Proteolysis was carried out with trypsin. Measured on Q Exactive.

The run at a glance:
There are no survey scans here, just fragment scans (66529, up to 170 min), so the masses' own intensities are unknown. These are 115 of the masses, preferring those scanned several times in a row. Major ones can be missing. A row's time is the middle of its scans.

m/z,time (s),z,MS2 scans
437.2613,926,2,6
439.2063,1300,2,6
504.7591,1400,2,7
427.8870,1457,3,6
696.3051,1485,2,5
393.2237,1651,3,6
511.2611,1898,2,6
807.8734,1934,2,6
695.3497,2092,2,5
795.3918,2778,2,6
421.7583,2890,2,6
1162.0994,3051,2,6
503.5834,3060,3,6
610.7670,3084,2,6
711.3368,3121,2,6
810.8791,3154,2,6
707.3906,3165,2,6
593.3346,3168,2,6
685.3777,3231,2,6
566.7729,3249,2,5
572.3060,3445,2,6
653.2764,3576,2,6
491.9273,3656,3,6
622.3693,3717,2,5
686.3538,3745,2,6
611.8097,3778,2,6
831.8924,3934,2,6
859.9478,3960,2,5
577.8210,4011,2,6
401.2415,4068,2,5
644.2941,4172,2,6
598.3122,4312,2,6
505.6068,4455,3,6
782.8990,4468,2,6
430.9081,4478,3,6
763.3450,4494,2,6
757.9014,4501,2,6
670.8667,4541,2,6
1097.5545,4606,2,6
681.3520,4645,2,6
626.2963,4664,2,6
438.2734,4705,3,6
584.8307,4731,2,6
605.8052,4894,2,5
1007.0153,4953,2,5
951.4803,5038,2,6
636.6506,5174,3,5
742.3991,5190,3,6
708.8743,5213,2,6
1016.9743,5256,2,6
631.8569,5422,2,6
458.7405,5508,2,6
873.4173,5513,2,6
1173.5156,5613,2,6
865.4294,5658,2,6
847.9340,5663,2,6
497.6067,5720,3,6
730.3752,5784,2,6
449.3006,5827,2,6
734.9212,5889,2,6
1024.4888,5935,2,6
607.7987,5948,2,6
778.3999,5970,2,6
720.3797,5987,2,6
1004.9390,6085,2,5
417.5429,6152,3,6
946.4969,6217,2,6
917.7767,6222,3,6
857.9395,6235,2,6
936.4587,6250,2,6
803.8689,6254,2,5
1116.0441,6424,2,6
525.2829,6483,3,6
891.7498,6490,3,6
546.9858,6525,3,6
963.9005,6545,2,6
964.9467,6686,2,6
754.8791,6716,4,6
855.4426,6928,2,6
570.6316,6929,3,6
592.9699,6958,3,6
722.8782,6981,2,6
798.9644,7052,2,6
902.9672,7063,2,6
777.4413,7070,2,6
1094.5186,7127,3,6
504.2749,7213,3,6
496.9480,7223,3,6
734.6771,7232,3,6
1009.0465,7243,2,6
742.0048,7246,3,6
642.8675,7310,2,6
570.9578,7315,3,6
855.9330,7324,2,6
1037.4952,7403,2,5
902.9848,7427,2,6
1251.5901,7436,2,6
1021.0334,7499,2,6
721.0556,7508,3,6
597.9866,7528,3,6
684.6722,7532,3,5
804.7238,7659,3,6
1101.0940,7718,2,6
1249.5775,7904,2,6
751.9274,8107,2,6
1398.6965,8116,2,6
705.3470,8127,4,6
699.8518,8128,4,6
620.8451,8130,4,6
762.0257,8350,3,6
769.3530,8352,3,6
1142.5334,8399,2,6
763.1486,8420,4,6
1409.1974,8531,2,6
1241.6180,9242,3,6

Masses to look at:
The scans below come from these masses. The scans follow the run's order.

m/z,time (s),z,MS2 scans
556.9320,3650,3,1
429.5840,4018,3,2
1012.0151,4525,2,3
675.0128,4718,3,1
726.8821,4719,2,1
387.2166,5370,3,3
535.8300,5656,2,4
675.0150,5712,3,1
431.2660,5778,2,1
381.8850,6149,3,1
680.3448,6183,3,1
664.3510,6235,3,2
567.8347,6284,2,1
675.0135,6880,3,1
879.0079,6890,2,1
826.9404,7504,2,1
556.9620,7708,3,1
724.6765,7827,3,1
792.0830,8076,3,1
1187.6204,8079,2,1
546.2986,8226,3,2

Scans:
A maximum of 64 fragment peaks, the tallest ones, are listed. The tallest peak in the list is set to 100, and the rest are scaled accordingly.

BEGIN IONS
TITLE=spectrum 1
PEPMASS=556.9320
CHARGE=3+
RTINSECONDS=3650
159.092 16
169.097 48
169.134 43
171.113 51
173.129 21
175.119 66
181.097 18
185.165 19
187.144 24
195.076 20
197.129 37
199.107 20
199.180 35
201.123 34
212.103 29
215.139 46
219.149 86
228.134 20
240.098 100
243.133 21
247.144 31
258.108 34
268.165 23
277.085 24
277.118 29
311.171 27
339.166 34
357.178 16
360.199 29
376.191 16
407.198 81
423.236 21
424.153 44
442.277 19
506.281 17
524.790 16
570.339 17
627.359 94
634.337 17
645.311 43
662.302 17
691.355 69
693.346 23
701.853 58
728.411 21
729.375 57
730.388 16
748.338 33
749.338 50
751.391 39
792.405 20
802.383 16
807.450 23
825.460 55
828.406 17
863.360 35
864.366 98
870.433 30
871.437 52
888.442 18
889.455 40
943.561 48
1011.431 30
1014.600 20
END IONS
Peaks accounted for: 175.12 y1, 506.28 y4, 634.34 y6, 691.36 y7, 792.41 y8, 889.46 y9, 258.11 b2, 357.18 b3, 442.28 y4-CH4SO, 570.34 y6-CH4SO, 627.36 y7-CH4SO, 728.41 y8-CH4SO, 825.46 y9-CH4SO, 871.44 y9-H2O, 240.10 b2-H2O, 339.17 b3-H2O, 424.15 internal FEM(ox)
Interpretation: EQVFEM(ox)PTGGAAIM(ox)R
Probability: 99%

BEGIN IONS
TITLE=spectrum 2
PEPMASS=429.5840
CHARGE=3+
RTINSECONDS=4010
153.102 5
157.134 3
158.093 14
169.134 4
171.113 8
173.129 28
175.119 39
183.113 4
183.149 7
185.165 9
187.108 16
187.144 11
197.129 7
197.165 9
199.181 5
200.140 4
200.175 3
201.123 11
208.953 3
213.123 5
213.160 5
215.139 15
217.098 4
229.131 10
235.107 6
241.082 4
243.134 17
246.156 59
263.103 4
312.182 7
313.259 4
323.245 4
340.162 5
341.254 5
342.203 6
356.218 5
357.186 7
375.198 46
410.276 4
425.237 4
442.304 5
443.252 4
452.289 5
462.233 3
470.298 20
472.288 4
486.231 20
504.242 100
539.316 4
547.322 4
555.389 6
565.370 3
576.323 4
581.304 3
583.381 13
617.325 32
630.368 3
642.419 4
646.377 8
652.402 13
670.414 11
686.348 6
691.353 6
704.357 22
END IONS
Peaks accounted for: 175.12 y1, 246.16 y2, 375.20 y3, 504.24 y4, 617.33 y5, 704.36 y6, 341.25 b3, 470.30 b4, 583.38 b5, 670.41 b6, 158.09 y1-NH3, 229.13 y2-NH3, 357.19 y3-H2O, 486.23 y4-H2O, 686.35 y6-H2O, 323.25 b3-H2O, 452.29 b4-H2O, 565.37 b5-H2O, 652.40 b6-H2O, 200.18 a2, 313.26 a3, 442.30 a4, 555.39 a5, 642.42 a6, 173.13 internal LS-CO, 183.11 internal LS-H2O, 185.17 internal VL-CO, 201.12 internal LS, 213.16 internal VL, 215.14 internal LE-CO, 243.13 internal LE, 342.20 internal VLE, 356.22 internal LEL, 443.25 internal LELS
Interpretation: KVLELSLEEAR
Probability: 99%

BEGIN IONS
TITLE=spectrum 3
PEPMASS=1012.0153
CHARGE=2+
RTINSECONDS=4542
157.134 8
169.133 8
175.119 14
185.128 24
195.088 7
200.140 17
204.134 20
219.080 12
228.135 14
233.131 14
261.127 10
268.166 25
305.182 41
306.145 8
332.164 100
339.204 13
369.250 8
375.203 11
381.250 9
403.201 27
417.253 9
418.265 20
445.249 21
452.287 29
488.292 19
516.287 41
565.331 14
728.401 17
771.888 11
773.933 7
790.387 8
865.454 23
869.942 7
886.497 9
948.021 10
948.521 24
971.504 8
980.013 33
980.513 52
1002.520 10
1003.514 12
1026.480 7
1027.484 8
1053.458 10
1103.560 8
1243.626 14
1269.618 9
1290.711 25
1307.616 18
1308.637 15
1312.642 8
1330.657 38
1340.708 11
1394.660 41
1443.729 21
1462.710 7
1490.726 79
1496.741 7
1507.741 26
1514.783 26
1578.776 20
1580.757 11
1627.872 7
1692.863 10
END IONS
Peaks accounted for: 204.13 y2, 305.18 y3, 418.27 y4, 565.33 y5, 728.40 y6, 865.45 y7, 1002.52 y8, 1103.56 y9, 1307.62 y11, 1394.66 y12, 1507.74 y13, 1578.78 y14, 185.13 b2, 332.16 b3, 445.25 b4, 516.29 b5, 1243.63 y11-CH4SO, 1330.66 y12-CH4SO, 1443.73 y13-CH4SO, 1490.73 y13-NH3, 1514.78 y14-CH4SO, 268.17 b3-CH4SO, 381.25 b4-CH4SO, 452.29 b5-CH4SO, 157.13 a2, 417.25 a4, 488.29 a5, 980.01 prec-CH4SO 2+, 1003.51 prec-NH3 2+, 219.08 internal AM(ox), 233.13 internal M(ox)I-CO, 261.13 internal M(ox)I, 403.20 internal AM(ox)IA, 980.51 prec-CH4SO 2+ M+1
Interpretation: LAM(ox)IAISGM(ox)THHYFLTGK
Probability: 99%

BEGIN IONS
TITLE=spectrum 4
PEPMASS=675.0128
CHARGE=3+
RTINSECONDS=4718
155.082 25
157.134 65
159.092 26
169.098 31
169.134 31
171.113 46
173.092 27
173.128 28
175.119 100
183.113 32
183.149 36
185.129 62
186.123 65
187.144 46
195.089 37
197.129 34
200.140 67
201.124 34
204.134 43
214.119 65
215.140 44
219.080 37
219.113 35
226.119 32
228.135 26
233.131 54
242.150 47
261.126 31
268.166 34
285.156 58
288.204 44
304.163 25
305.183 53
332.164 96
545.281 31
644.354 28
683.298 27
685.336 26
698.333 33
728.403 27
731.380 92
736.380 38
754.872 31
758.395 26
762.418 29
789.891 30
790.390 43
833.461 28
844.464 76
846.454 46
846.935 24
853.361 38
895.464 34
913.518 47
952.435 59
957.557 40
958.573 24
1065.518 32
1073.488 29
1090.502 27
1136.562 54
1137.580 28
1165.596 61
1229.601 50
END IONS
Same neutral mass as scan 3, in a different charge state, but 3 min later. The peaks in common include that scan's b2, b3, y2, y3 and y6.
Peaks accounted for: 204.13 y2, 305.18 y3, 728.40 y6, 789.89 y14 2+, 185.13 b2, 332.16 b3, 186.12 y2-H2O, 201.12 y4-NH3 2+, 268.17 b3-CH4SO, 157.13 a2, 790.39 y14 2+ M+1
Interpretation: LAM(ox)IAISGM(ox)THHYFLTGK
Probability: 90%

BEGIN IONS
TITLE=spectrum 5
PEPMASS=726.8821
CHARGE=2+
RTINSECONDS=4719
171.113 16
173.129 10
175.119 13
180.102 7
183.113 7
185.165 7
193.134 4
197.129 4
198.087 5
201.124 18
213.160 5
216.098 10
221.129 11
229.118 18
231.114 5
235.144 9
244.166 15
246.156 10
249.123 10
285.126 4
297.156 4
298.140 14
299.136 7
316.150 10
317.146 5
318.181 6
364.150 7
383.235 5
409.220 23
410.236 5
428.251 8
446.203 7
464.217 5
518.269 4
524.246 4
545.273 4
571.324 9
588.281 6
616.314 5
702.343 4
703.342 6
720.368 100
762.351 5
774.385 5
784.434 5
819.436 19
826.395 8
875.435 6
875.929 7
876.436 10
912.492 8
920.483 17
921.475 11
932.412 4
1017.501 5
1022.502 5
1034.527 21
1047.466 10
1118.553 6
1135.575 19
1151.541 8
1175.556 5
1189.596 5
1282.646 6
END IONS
Peaks accounted for: 175.12 y1, 409.22 y3, 524.25 y4, 720.37 y6, 819.44 y7, 920.48 y8, 1034.53 y9, 1135.58 y10, 1282.65 y11, 171.11 b2, 318.18 b3, 703.34 y6-NH3, 1017.50 y9-NH3, 1118.55 y10-NH3, 616.31 b6-H2O, 173.13 internal TV-CO, 183.11 internal TV-H2O, 197.13 internal VP, 198.09 internal TN-H2O, 201.12 internal TV, 216.10 internal TN, 221.13 internal FT-CO, 231.11 internal FT-H2O, 249.12 internal FT, 299.14 internal TNT-H2O, 317.15 internal TNT, 464.22 internal FTNT
Interpretation: AVFTNTVPVDAYR
Probability: 99%

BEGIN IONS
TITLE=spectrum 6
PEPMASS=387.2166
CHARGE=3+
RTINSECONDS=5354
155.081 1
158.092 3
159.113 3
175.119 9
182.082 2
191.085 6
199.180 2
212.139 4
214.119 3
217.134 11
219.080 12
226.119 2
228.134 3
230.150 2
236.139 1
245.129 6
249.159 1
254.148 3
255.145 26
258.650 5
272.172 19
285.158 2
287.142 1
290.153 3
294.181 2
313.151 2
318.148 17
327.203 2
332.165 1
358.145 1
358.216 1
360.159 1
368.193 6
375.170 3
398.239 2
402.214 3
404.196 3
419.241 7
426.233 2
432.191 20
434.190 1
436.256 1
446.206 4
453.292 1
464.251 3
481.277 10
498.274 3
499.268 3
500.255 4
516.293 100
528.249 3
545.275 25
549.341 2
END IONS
Peaks accounted for: 175.12 y1, 272.17 y2, 419.24 y3, 516.29 y4, 258.65 y4 2+, 219.08 b2, 318.15 b3, 432.19 b4, 545.28 b5, 158.09 y1-NH3, 255.15 y2-NH3, 402.21 y3-NH3, 499.27 y4-NH3, 155.08 b2-CH4SO, 254.15 b3-CH4SO, 368.19 b4-CH4SO, 481.28 b5-CH4SO, 528.25 b5-NH3, 191.09 a2, 290.15 a3, 404.20 a4, 214.12 internal VN, 217.13 internal PF-CO, 228.13 internal NL, 245.13 internal PF, 285.16 internal AVN, 327.20 internal VNL, 398.24 internal AVNL
Interpretation: M(ox)AVNLVPFPR
Probability: 99%

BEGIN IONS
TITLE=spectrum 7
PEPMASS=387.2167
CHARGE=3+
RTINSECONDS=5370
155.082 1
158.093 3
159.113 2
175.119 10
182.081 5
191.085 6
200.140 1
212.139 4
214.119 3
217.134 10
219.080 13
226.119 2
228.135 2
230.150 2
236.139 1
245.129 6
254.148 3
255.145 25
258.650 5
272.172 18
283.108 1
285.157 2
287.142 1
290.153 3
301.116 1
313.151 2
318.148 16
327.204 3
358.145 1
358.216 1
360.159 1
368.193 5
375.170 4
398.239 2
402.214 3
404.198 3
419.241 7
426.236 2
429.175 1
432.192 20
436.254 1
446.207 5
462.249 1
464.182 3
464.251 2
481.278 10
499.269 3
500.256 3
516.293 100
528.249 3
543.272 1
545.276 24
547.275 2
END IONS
The same precursor as scan 6 and at about the same time. The peaks in common include that scan's b3, b4, b5, y1, y2, y3, y4 and y4 2+.
Peaks accounted for: 175.12 y1, 272.17 y2, 419.24 y3, 516.29 y4, 258.65 y4 2+, 219.08 b2, 318.15 b3, 432.19 b4, 545.28 b5, 158.09 y1-NH3, 255.15 y2-NH3, 402.21 y3-NH3, 499.27 y4-NH3, 155.08 b2-CH4SO, 254.15 b3-CH4SO, 368.19 b4-CH4SO, 481.28 b5-CH4SO, 528.25 b5-NH3, 191.09 a2, 290.15 a3, 404.20 a4, 200.14 internal NL-CO, 214.12 internal VN, 217.13 internal PF-CO, 228.14 internal NL, 245.13 internal PF, 285.16 internal AVN, 327.20 internal VNL, 398.24 internal AVNL
Interpretation: M(ox)AVNLVPFPR
Probability: 99%

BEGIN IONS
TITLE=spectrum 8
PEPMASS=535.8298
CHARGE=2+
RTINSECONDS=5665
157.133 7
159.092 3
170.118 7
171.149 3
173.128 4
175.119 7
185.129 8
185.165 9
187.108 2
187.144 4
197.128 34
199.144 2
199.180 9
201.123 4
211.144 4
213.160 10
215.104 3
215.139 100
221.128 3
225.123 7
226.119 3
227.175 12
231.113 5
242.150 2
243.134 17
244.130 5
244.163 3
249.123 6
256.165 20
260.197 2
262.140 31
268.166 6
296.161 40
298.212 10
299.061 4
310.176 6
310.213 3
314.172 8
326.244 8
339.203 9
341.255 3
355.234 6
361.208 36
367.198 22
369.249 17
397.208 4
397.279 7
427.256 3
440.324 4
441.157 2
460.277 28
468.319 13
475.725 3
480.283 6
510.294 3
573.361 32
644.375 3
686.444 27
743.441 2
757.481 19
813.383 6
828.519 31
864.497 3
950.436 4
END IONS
Peaks accounted for: 262.14 y2, 361.21 y3, 460.28 y4, 573.36 y5, 686.44 y6, 757.48 y7, 828.52 y8, 243.13 b2, 314.17 b3, 244.13 y2-H2O, 225.12 b2-H2O, 296.16 b3-H2O, 367.20 b4-H2O, 480.28 b5-H2O, 215.14 a2, 157.13 internal IA-CO, 171.15 internal VV-CO, 185.13 internal IA, 185.17 internal LV-CO, 187.11 internal VD-CO, 199.14 internal VV, 199.18 internal LL-CO, 213.16 internal LV, 215.10 internal VD, 227.18 internal LL, 256.17 internal IAA, 298.21 internal ALL, 326.24 internal LLV, 369.25 internal IAAL, 397.28 internal ALLV, 427.26 internal LVVD
Interpretation: EIAALLVVDK
Probability: 99%

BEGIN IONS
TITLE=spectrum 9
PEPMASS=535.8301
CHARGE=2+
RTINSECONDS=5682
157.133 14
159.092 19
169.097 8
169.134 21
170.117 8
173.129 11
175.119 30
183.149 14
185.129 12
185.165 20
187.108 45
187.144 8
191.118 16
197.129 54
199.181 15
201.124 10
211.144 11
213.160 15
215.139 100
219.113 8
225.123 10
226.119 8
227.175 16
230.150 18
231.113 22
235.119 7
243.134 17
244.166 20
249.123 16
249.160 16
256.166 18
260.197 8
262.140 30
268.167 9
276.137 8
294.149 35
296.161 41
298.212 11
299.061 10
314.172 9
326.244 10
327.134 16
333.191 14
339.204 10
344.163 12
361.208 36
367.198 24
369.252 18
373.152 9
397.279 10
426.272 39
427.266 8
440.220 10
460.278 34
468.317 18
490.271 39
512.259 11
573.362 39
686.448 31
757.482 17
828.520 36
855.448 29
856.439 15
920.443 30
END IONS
Same precursor as scan 8 and at about the same time. The peaks in common include scan 8's b3, y2, y3, y4, y5, y6, y7 and y8.
Peaks accounted for: 262.14 y2, 361.21 y3, 460.28 y4, 573.36 y5, 686.45 y6, 757.48 y7, 828.52 y8, 243.13 b2, 314.17 b3, 225.12 b2-H2O, 296.16 b3-H2O, 367.20 b4-H2O, 215.14 a2, 256.17 internal IAA, 298.21 internal ALL, 326.24 internal LLV, 369.25 internal IAAL, 397.28 internal ALLV
Interpretation: EIAALLVVDK
Probability: 99%

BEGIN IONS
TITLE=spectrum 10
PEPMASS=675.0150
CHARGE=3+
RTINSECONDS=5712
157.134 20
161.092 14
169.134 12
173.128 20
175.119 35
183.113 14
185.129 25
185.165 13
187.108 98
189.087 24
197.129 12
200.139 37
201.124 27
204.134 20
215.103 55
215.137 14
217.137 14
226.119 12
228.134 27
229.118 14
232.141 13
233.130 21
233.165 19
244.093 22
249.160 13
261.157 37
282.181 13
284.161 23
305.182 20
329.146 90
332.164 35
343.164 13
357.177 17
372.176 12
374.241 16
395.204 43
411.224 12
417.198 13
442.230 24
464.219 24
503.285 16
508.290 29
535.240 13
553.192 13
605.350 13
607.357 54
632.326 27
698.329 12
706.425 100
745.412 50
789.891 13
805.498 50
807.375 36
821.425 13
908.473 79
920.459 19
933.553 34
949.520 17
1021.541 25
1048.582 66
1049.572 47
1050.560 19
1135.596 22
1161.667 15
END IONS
Peaks accounted for: no assignments
Interpretation: not identified

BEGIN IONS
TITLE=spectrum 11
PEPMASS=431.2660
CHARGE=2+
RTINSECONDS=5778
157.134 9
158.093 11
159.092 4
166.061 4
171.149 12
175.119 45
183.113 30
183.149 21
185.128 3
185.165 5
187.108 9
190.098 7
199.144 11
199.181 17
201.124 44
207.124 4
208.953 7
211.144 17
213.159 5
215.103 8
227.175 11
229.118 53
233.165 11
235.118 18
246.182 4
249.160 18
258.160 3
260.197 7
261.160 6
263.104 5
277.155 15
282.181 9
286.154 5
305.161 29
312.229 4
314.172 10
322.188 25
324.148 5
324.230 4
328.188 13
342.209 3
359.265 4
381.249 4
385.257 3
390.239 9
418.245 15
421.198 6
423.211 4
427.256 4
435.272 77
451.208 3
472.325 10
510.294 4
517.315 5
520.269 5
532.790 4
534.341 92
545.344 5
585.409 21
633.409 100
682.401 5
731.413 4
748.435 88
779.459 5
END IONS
Peaks accounted for: 175.12 y1, 322.19 y2, 435.27 y3, 534.34 y4, 633.41 y5, 748.44 y6, 229.12 b2, 328.19 b3, 427.26 b4, 158.09 y1-NH3, 305.16 y2-NH3, 418.25 y3-NH3, 517.32 y4-NH3, 731.41 y6-NH3, 201.12 a2, 171.15 internal VV-CO, 185.17 internal VL-CO, 187.11 internal DV-CO, 199.14 internal VV, 213.16 internal VL, 215.10 internal DV, 233.17 internal LF-CO, 261.16 internal LF, 312.23 internal VVL, 314.17 internal DVV
Interpretation: LDVVLFR
Probability: 99%

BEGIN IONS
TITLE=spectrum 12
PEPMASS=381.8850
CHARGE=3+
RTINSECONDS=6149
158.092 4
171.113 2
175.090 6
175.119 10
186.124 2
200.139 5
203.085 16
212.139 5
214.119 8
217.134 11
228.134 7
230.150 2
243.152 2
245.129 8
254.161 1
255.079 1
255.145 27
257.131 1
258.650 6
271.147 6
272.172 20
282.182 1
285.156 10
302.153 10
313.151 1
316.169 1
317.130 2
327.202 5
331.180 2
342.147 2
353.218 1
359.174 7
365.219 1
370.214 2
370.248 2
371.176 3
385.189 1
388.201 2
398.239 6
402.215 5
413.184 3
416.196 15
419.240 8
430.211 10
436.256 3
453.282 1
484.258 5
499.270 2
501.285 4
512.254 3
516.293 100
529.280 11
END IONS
Against scan 6, this peptide measures about 15.99 Da lighter. Recurring here: scan 6's y1, y2, y3, y4 and y4 2+. Shifted by that mass: scan 6's b2 to 203.09, b3 to 302.15, b4 to 416.20, b5 to 529.28.
Peaks accounted for: 175.12 y1, 272.17 y2, 419.24 y3, 516.29 y4, 258.65 y4 2+, 203.09 b2, 302.15 b3, 416.20 b4, 529.28 b5, 158.09 y1-NH3, 254.16 y2-H2O, 255.15 y2-NH3, 402.22 y3-NH3, 499.27 y4-NH3, 512.25 b5-NH3, 175.09 a2, 388.20 a4, 501.29 a5, 171.11 internal AV, 186.12 internal VN-CO, 200.14 internal NL-CO, 214.12 internal VN, 217.13 internal PF-CO, 228.13 internal NL, 245.13 internal PF, 285.16 internal AVN, 327.20 internal VNL, 398.24 internal AVNL
Interpretation: MAVNLVPFPR
Probability: 99%

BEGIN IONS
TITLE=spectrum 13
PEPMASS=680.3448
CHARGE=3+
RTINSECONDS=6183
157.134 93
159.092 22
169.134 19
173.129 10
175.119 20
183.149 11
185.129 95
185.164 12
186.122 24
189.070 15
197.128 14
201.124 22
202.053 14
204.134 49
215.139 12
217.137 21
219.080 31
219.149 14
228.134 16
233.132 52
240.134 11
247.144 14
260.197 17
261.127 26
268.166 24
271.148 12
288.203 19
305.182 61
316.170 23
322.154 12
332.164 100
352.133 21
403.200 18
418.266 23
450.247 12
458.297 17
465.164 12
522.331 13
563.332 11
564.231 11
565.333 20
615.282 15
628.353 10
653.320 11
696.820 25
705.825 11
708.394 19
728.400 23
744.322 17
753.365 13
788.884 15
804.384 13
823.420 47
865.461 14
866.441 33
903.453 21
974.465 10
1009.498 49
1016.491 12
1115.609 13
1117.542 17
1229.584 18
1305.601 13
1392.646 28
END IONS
Against scan 4, this peptide measures about 16.00 Da heavier. The peaks in common include that scan's b2, b3, y2, y3 and y6.
Peaks accounted for: 204.13 y2, 305.18 y3, 418.27 y4, 565.33 y5, 728.40 y6, 865.46 y7, 705.83 y12 2+, 185.13 b2, 332.16 b3, 186.12 y2-H2O, 201.12 y4-NH3 2+, 1305.60 y11-H2O, 1392.65 y12-H2O, 696.82 y12-H2O 2+, 753.37 y13-H2O 2+, 788.88 y14-H2O 2+, 268.17 b3-CH4SO, 157.13 a2, 197.13 internal LT-H2O, 215.14 internal LT, 219.08 internal AM(ox), 233.13 internal M(ox)I-CO, 261.13 internal M(ox)I, 403.20 internal AM(ox)IA
Interpretation: LAM(ox)IAISGM(diox)THHYFLTGK
Probability: 80%

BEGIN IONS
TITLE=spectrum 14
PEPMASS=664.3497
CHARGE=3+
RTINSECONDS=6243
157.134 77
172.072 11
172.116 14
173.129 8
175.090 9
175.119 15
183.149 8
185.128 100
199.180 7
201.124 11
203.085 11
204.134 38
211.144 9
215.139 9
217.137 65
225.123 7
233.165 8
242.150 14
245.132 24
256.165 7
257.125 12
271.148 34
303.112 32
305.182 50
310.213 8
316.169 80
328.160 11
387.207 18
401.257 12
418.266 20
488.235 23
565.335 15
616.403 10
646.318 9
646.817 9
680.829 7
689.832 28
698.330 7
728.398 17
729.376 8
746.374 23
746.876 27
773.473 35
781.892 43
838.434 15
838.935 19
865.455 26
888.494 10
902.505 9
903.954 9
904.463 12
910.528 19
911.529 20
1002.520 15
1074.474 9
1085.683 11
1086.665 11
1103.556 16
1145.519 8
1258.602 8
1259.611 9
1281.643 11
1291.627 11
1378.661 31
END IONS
Against scan 3, this peptide measures about 31.99 Da lighter. The peaks in common include that scan's y2, y3, y4, y5, y6, y7, y8 and y9.
Peaks accounted for: 204.13 y2, 305.18 y3, 418.27 y4, 565.34 y5, 728.40 y6, 865.46 y7, 1002.52 y8, 1103.56 y9, 1291.63 y11, 646.32 y11 2+, 1378.66 y12, 689.83 y12 2+, 746.37 y13 2+, 781.89 y14 2+, 838.43 y15 2+, 903.95 y16 2+, 185.13 b2, 316.17 b3, 201.12 y4-NH3 2+, 680.83 y12-H2O 2+, 157.13 a2, 175.09 internal AM-CO, 203.09 internal AM, 215.14 internal LT, 217.14 internal MI-CO, 245.13 internal MI, 387.21 internal AMIA, 646.82 y11 2+ M+1, 746.88 y13 2+ M+1, 838.94 y15 2+ M+1, 904.46 y16 2+ M+1
Interpretation: LAMIAISGMTHHYFLTGK
Probability: 99%

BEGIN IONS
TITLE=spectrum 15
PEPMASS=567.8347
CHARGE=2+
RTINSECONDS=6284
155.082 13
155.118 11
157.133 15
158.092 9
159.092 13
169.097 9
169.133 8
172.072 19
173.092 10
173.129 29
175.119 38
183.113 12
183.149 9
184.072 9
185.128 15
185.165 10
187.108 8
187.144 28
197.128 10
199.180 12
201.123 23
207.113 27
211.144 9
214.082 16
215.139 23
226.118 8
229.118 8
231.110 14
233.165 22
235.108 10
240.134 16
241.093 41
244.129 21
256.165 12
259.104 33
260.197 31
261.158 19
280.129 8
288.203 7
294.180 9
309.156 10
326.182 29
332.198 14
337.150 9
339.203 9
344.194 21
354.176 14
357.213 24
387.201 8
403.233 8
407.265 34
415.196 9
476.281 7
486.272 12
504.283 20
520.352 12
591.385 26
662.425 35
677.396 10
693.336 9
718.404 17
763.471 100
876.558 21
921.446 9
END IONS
Peaks accounted for: 260.20 y2, 407.27 y3, 520.35 y4, 591.39 y5, 662.43 y6, 763.47 y7, 876.56 y8, 172.07 b3, 259.10 b4, 241.09 b4-H2O, 354.18 b5-H2O, 231.11 a4, 226.12 internal TAA-H2O, 244.13 internal TAA, 256.17 internal AAL, 332.20 internal ALF, 357.21 internal ITAA, 403.23 internal AALF
Interpretation: GGGSITAALFLK
Probability: 99%

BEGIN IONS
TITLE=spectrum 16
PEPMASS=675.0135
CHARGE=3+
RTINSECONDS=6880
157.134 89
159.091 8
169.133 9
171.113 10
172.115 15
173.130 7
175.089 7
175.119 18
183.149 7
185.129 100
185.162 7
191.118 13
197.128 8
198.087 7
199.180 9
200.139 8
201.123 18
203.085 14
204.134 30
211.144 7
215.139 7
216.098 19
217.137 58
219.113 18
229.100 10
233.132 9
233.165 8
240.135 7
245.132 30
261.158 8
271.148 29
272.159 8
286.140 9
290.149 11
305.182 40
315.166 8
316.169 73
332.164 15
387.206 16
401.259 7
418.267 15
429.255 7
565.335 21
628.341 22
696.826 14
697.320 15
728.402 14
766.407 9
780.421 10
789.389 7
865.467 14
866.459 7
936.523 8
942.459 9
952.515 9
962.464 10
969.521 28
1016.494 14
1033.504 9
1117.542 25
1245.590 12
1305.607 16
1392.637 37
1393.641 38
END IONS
Peaks accounted for: 204.13 y2, 305.18 y3, 418.27 y4, 565.34 y5, 728.40 y6, 185.13 b2, 316.17 b3, 429.26 b4, 201.12 y4-NH3 2+, 1305.61 y11-H2O, 1392.64 y12-H2O, 696.83 y12-H2O 2+, 697.32 y12-NH3 2+, 157.13 a2, 401.26 a4, 175.09 internal AM-CO, 197.13 internal LT-H2O, 203.09 internal AM, 215.14 internal LT, 217.14 internal MI-CO, 233.17 internal FL-CO, 245.13 internal MI, 261.16 internal FL, 272.16 internal AIS, 387.21 internal AMIA, 1393.64 y12-H2O M+1
Interpretation: LAMIAISGM(ox)TH(ox)HYFLTGK
Probability: 30%
Not ruled out: LAM(ox)IAISGM(ox)THHYFLTGK 5%

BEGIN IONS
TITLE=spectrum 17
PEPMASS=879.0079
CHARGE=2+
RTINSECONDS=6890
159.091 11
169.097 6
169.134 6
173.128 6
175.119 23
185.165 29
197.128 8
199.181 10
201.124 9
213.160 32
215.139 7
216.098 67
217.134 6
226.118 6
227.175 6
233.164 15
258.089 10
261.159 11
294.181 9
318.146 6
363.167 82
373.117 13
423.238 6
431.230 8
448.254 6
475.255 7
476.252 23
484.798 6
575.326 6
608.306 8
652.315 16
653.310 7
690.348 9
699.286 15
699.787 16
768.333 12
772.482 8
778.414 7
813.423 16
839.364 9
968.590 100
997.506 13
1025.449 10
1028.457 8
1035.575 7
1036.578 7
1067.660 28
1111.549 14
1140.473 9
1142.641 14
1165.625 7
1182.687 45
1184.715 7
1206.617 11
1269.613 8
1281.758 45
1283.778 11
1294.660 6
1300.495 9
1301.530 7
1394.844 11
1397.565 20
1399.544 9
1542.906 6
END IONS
Peaks accounted for: 175.12 y1, 968.59 y9, 484.80 y9 2+, 1067.66 y10, 1182.69 y11, 1281.76 y12, 1394.84 y13, 216.10 b2, 363.17 b3, 476.25 b4, 575.33 b5, 690.35 b6, 448.25 a4, 169.13 internal VP-CO, 185.17 internal IV-CO, 197.13 internal VP, 199.18 internal LL-CO, 213.16 internal IV, 227.18 internal LL, 233.16 internal FI-CO, 261.16 internal FI, 475.26 internal FIVD
Interpretation: TNFIVDVPVGKELLGR
Probability: 99%

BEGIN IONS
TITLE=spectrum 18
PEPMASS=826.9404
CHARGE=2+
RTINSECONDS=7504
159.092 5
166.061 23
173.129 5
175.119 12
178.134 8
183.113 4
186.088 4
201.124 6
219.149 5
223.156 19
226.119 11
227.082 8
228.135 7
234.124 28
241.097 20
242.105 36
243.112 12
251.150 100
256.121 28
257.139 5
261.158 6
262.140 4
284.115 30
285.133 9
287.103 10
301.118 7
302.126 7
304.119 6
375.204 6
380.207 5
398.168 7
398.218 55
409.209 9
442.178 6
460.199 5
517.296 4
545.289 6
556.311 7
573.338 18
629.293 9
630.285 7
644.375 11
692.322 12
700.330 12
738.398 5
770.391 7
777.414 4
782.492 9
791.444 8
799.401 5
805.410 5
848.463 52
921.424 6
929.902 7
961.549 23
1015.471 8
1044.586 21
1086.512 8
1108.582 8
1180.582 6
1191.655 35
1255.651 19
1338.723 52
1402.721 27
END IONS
Peaks accounted for: 175.12 y1, 573.34 y5, 644.38 y6, 791.44 y7, 848.46 y8, 961.55 y9, 1108.58 y10, 1255.65 y11, 1402.72 y12, 770.39 y13 2+, 251.15 b2, 398.22 b3, 545.29 b4, 692.32 b5, 805.41 b6, 556.31 y5-NH3, 1044.59 y10-CH4SO, 1191.66 y11-CH4SO, 1338.72 y12-CH4SO, 738.40 y13-CH4SO 2+, 380.21 b3-H2O, 223.16 a2, 517.30 a4, 777.41 a6, 257.14 internal HF-CO, 285.13 internal HF, 442.18 internal FFM(ox)
Interpretation: LHFFM(ox)IGFAPLTSR
Probability: 99%

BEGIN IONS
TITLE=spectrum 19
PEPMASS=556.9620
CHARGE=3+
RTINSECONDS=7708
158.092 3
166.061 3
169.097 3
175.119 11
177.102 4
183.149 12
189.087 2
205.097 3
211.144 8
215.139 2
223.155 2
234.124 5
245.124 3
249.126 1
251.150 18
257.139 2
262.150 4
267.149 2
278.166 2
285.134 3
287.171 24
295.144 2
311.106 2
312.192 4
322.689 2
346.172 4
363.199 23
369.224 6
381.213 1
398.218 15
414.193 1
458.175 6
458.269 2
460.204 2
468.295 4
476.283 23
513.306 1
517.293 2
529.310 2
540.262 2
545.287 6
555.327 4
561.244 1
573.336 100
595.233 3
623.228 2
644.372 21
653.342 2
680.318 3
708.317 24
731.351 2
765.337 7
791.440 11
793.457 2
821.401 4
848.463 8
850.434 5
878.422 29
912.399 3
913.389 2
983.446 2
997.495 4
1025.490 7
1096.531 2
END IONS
Against scan 18, the neutral mass is about 16.00 Da heavier. The peaks in common include that scan's b2, b3, b4, y1, y5, y6, y7 and y8. Shifted by that mass: that scan's b5 to 708.32, b6 to 821.40.
Peaks accounted for: 175.12 y1, 262.15 y2, 363.20 y3, 476.28 y4, 573.34 y5, 287.17 y5 2+, 644.37 y6, 322.69 y6 2+, 791.44 y7, 848.46 y8, 251.15 b2, 398.22 b3, 545.29 b4, 708.32 b5, 821.40 b6, 878.42 b7, 1025.49 b8, 1096.53 b9, 158.09 y1-NH3, 245.12 y2-NH3, 346.17 y3-NH3, 458.27 y4-H2O, 555.33 y5-H2O, 278.17 y5-H2O 2+, 223.16 a2, 517.29 a4, 680.32 a5, 997.50 a8, 169.10 internal AP, 177.10 internal GF-CO, 183.15 internal PL-CO, 189.09 internal TS, 205.10 internal GF, 211.14 internal PL, 215.14 internal LT, 257.14 internal HF-CO, 267.15 internal FF-CO, 285.13 internal HF, 295.14 internal FF, 311.11 internal FM(diox), 312.19 internal PLT, 458.18 internal FFM(diox), 595.23 internal HFFM(diox)
Interpretation: LHFFM(diox)IGFAPLTSR
Probability: 90%

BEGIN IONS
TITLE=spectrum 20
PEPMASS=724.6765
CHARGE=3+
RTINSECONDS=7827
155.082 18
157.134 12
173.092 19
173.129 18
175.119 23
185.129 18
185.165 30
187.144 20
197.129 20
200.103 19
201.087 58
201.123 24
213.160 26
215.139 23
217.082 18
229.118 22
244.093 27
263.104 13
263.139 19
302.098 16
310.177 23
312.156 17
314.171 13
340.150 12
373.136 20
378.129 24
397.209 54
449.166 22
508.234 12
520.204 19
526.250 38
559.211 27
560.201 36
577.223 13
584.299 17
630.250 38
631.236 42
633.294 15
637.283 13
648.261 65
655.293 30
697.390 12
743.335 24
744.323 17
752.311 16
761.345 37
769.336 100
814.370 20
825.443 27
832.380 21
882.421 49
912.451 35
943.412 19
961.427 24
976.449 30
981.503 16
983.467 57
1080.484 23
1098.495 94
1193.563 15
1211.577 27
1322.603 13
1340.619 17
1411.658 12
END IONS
Peaks accounted for: 310.18 y2, 397.21 y3, 526.25 y4, 655.29 y5, 769.34 y6, 882.42 y7, 983.47 y8, 1098.50 y9, 1211.58 y10, 1340.62 y11, 1411.66 y12, 200.10 b2, 577.22 b5, 648.26 b6, 761.35 b7, 832.38 b8, 961.43 b9, 637.28 y5-H2O, 752.31 y6-NH3, 1080.48 y9-H2O, 1193.56 y10-H2O, 1322.60 y11-H2O, 559.21 b5-H2O, 560.20 b5-NH3, 630.25 b6-H2O, 631.24 b6-NH3, 743.34 b7-H2O, 744.32 b7-NH3, 814.37 b8-H2O, 943.41 b9-H2O, 157.13 internal AI-CO, 173.09 internal AE-CO, 185.13 internal AI, 187.14 internal TL-CO, 197.13 internal TL-H2O, 201.09 internal AE, 201.12 internal LD-CO, 215.14 internal TL, 217.08 internal DT, 229.12 internal LD, 244.09 internal NE, 263.10 internal FD, 302.10 internal DDA, 314.17 internal IAE, 373.14 internal NEE, 378.13 internal FDD, 449.17 internal AFDD
Interpretation: QAFDDAIAELDTLNEESYK
Probability: 99%

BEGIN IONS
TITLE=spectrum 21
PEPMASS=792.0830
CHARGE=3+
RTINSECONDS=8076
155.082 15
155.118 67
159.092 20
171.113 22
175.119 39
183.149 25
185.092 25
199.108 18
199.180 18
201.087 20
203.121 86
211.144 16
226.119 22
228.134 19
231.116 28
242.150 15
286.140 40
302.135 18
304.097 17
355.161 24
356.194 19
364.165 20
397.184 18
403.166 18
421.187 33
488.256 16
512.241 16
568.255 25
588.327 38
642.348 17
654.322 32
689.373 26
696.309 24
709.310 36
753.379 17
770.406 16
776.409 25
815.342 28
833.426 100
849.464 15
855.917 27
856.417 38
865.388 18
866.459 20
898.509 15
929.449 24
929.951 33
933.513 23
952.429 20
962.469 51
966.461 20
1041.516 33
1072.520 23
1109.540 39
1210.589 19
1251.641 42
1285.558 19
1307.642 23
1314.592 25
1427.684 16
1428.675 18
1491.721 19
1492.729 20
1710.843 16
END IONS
Peaks accounted for: 175.12 y1, 588.33 y5, 689.37 y6, 776.41 y7, 833.43 y8, 962.47 y9, 1109.54 y10, 1210.59 y11, 1307.64 y12, 654.32 y12 2+, 1491.72 y14, 201.09 b2, 302.14 b3, 642.35 b6, 770.41 b7, 512.24 b5-NH3, 753.38 b7-NH3, 866.46 b8-NH3, 286.14 internal SPT, 356.19 internal NLQ, 159.09 imm W, 1492.73 y14 M+1
Interpretation: AETLNLQIPSPTFEGSTGGWLR
Probability: 99%

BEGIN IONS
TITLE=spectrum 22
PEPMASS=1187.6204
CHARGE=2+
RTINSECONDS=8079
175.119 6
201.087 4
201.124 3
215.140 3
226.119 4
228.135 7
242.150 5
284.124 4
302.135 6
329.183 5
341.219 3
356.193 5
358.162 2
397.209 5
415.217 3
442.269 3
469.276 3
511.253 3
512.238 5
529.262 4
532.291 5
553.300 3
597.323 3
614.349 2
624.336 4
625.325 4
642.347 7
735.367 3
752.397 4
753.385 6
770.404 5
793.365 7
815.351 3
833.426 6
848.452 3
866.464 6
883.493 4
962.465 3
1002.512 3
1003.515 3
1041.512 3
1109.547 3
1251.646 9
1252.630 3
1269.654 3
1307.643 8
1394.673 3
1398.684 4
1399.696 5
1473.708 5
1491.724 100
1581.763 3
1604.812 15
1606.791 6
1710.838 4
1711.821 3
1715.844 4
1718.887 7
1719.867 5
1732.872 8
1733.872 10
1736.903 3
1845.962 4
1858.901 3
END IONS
Same neutral mass as scan 21, at another charge and at about the same time. Shared peaks include that scan's b6, b7, y1, y8, y9, y10, y12 and y14.
Peaks accounted for: 175.12 y1, 833.43 y8, 962.47 y9, 1109.55 y10, 1307.64 y12, 1394.67 y13, 1491.72 y14, 1604.81 y15, 1732.87 y16, 1845.96 y17, 201.09 b2, 302.14 b3, 415.22 b4, 529.26 b5, 642.35 b6, 770.40 b7, 883.49 b8, 1473.71 y14-H2O, 1715.84 y16-NH3, 284.12 b3-H2O, 397.21 b4-H2O, 511.25 b5-H2O, 512.24 b5-NH3, 624.34 b6-H2O, 625.33 b6-NH3, 752.40 b7-H2O, 753.39 b7-NH3, 866.46 b8-NH3, 1581.76 b15-NH3, 614.35 a6, 215.14 internal TL, 228.14 internal LN, 242.15 internal LQ, 329.18 internal TLN, 341.22 internal LNL, 356.19 internal NLQ, 442.27 internal TLNL, 469.28 internal LNLQ, 1733.87 y16 M+1
Interpretation: AETLNLQIPSPTFEGSTGGWLR
Probability: 99%

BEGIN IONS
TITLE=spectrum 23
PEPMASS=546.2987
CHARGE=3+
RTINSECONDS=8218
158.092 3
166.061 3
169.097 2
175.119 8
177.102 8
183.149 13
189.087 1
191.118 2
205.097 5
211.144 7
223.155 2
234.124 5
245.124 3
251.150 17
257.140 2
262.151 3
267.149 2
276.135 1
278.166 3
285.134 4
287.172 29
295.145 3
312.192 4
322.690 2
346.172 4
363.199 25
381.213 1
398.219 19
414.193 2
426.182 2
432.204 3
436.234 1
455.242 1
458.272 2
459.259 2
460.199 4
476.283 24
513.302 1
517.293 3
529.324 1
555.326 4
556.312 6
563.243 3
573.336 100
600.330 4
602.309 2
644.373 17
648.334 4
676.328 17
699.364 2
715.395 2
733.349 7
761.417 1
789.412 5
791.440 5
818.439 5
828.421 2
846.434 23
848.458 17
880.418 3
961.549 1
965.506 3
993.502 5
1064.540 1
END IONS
Against scan 18, this peptide measures about 15.99 Da lighter. Recurring here: scan 18's b2, b3, y1, y5, y6, y7, y8 and y9. Shifted by that mass: scan 18's b5 to 676.33, b6 to 789.41.
Peaks accounted for: 175.12 y1, 262.15 y2, 363.20 y3, 476.28 y4, 573.34 y5, 287.17 y5 2+, 644.37 y6, 322.69 y6 2+, 791.44 y7, 848.46 y8, 961.55 y9, 251.15 b2, 398.22 b3, 676.33 b5, 789.41 b6, 846.43 b7, 993.50 b8, 1064.54 b9, 158.09 y1-NH3, 245.12 y2-NH3, 346.17 y3-NH3, 458.27 y4-H2O, 459.26 y4-NH3, 555.33 y5-H2O, 556.31 y5-NH3, 278.17 y5-H2O 2+, 828.42 b7-H2O, 223.16 a2, 648.33 a5, 761.42 a6, 818.44 a7, 965.51 a8, 169.10 internal AP, 177.10 internal GF-CO, 183.15 internal PL-CO, 189.09 internal TS, 205.10 internal GF, 211.14 internal PL, 257.14 internal HF-CO, 267.15 internal FF-CO, 276.14 internal GFA, 285.13 internal HF, 295.15 internal FF, 312.19 internal PLT, 426.18 internal FFM, 432.20 internal HFF, 563.24 internal HFFM
Interpretation: LHFFMIGFAPLTSR
Probability: 99%

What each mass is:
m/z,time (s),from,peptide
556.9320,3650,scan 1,EQVFEM(ox)PTGGAAIM(ox)R
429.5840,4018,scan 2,KVLELSLEEAR
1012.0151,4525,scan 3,LAM(ox)IAISGM(ox)THHYFLTGK
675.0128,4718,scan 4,LAM(ox)IAISGM(ox)THHYFLTGK
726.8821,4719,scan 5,AVFTNTVPVDAYR
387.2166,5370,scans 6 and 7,M(ox)AVNLVPFPR
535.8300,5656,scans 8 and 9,EIAALLVVDK
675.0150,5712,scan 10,unlabelled
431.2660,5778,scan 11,LDVVLFR
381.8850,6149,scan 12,MAVNLVPFPR
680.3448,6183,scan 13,LAM(ox)IAISGM(diox)THHYFLTGK (uncertain)
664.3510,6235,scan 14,LAMIAISGMTHHYFLTGK
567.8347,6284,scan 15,GGGSITAALFLK
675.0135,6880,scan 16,LAMIAISGM(ox)TH(ox)HYFLTGK (only a guess)
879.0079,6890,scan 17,TNFIVDVPVGKELLGR
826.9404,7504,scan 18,LHFFM(ox)IGFAPLTSR
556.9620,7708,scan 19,LHFFM(diox)IGFAPLTSR
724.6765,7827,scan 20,QAFDDAIAELDTLNEESYK
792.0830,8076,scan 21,AETLNLQIPSPTFEGSTGGWLR
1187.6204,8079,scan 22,AETLNLQIPSPTFEGSTGGWLR
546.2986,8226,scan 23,LHFFMIGFAPLTSR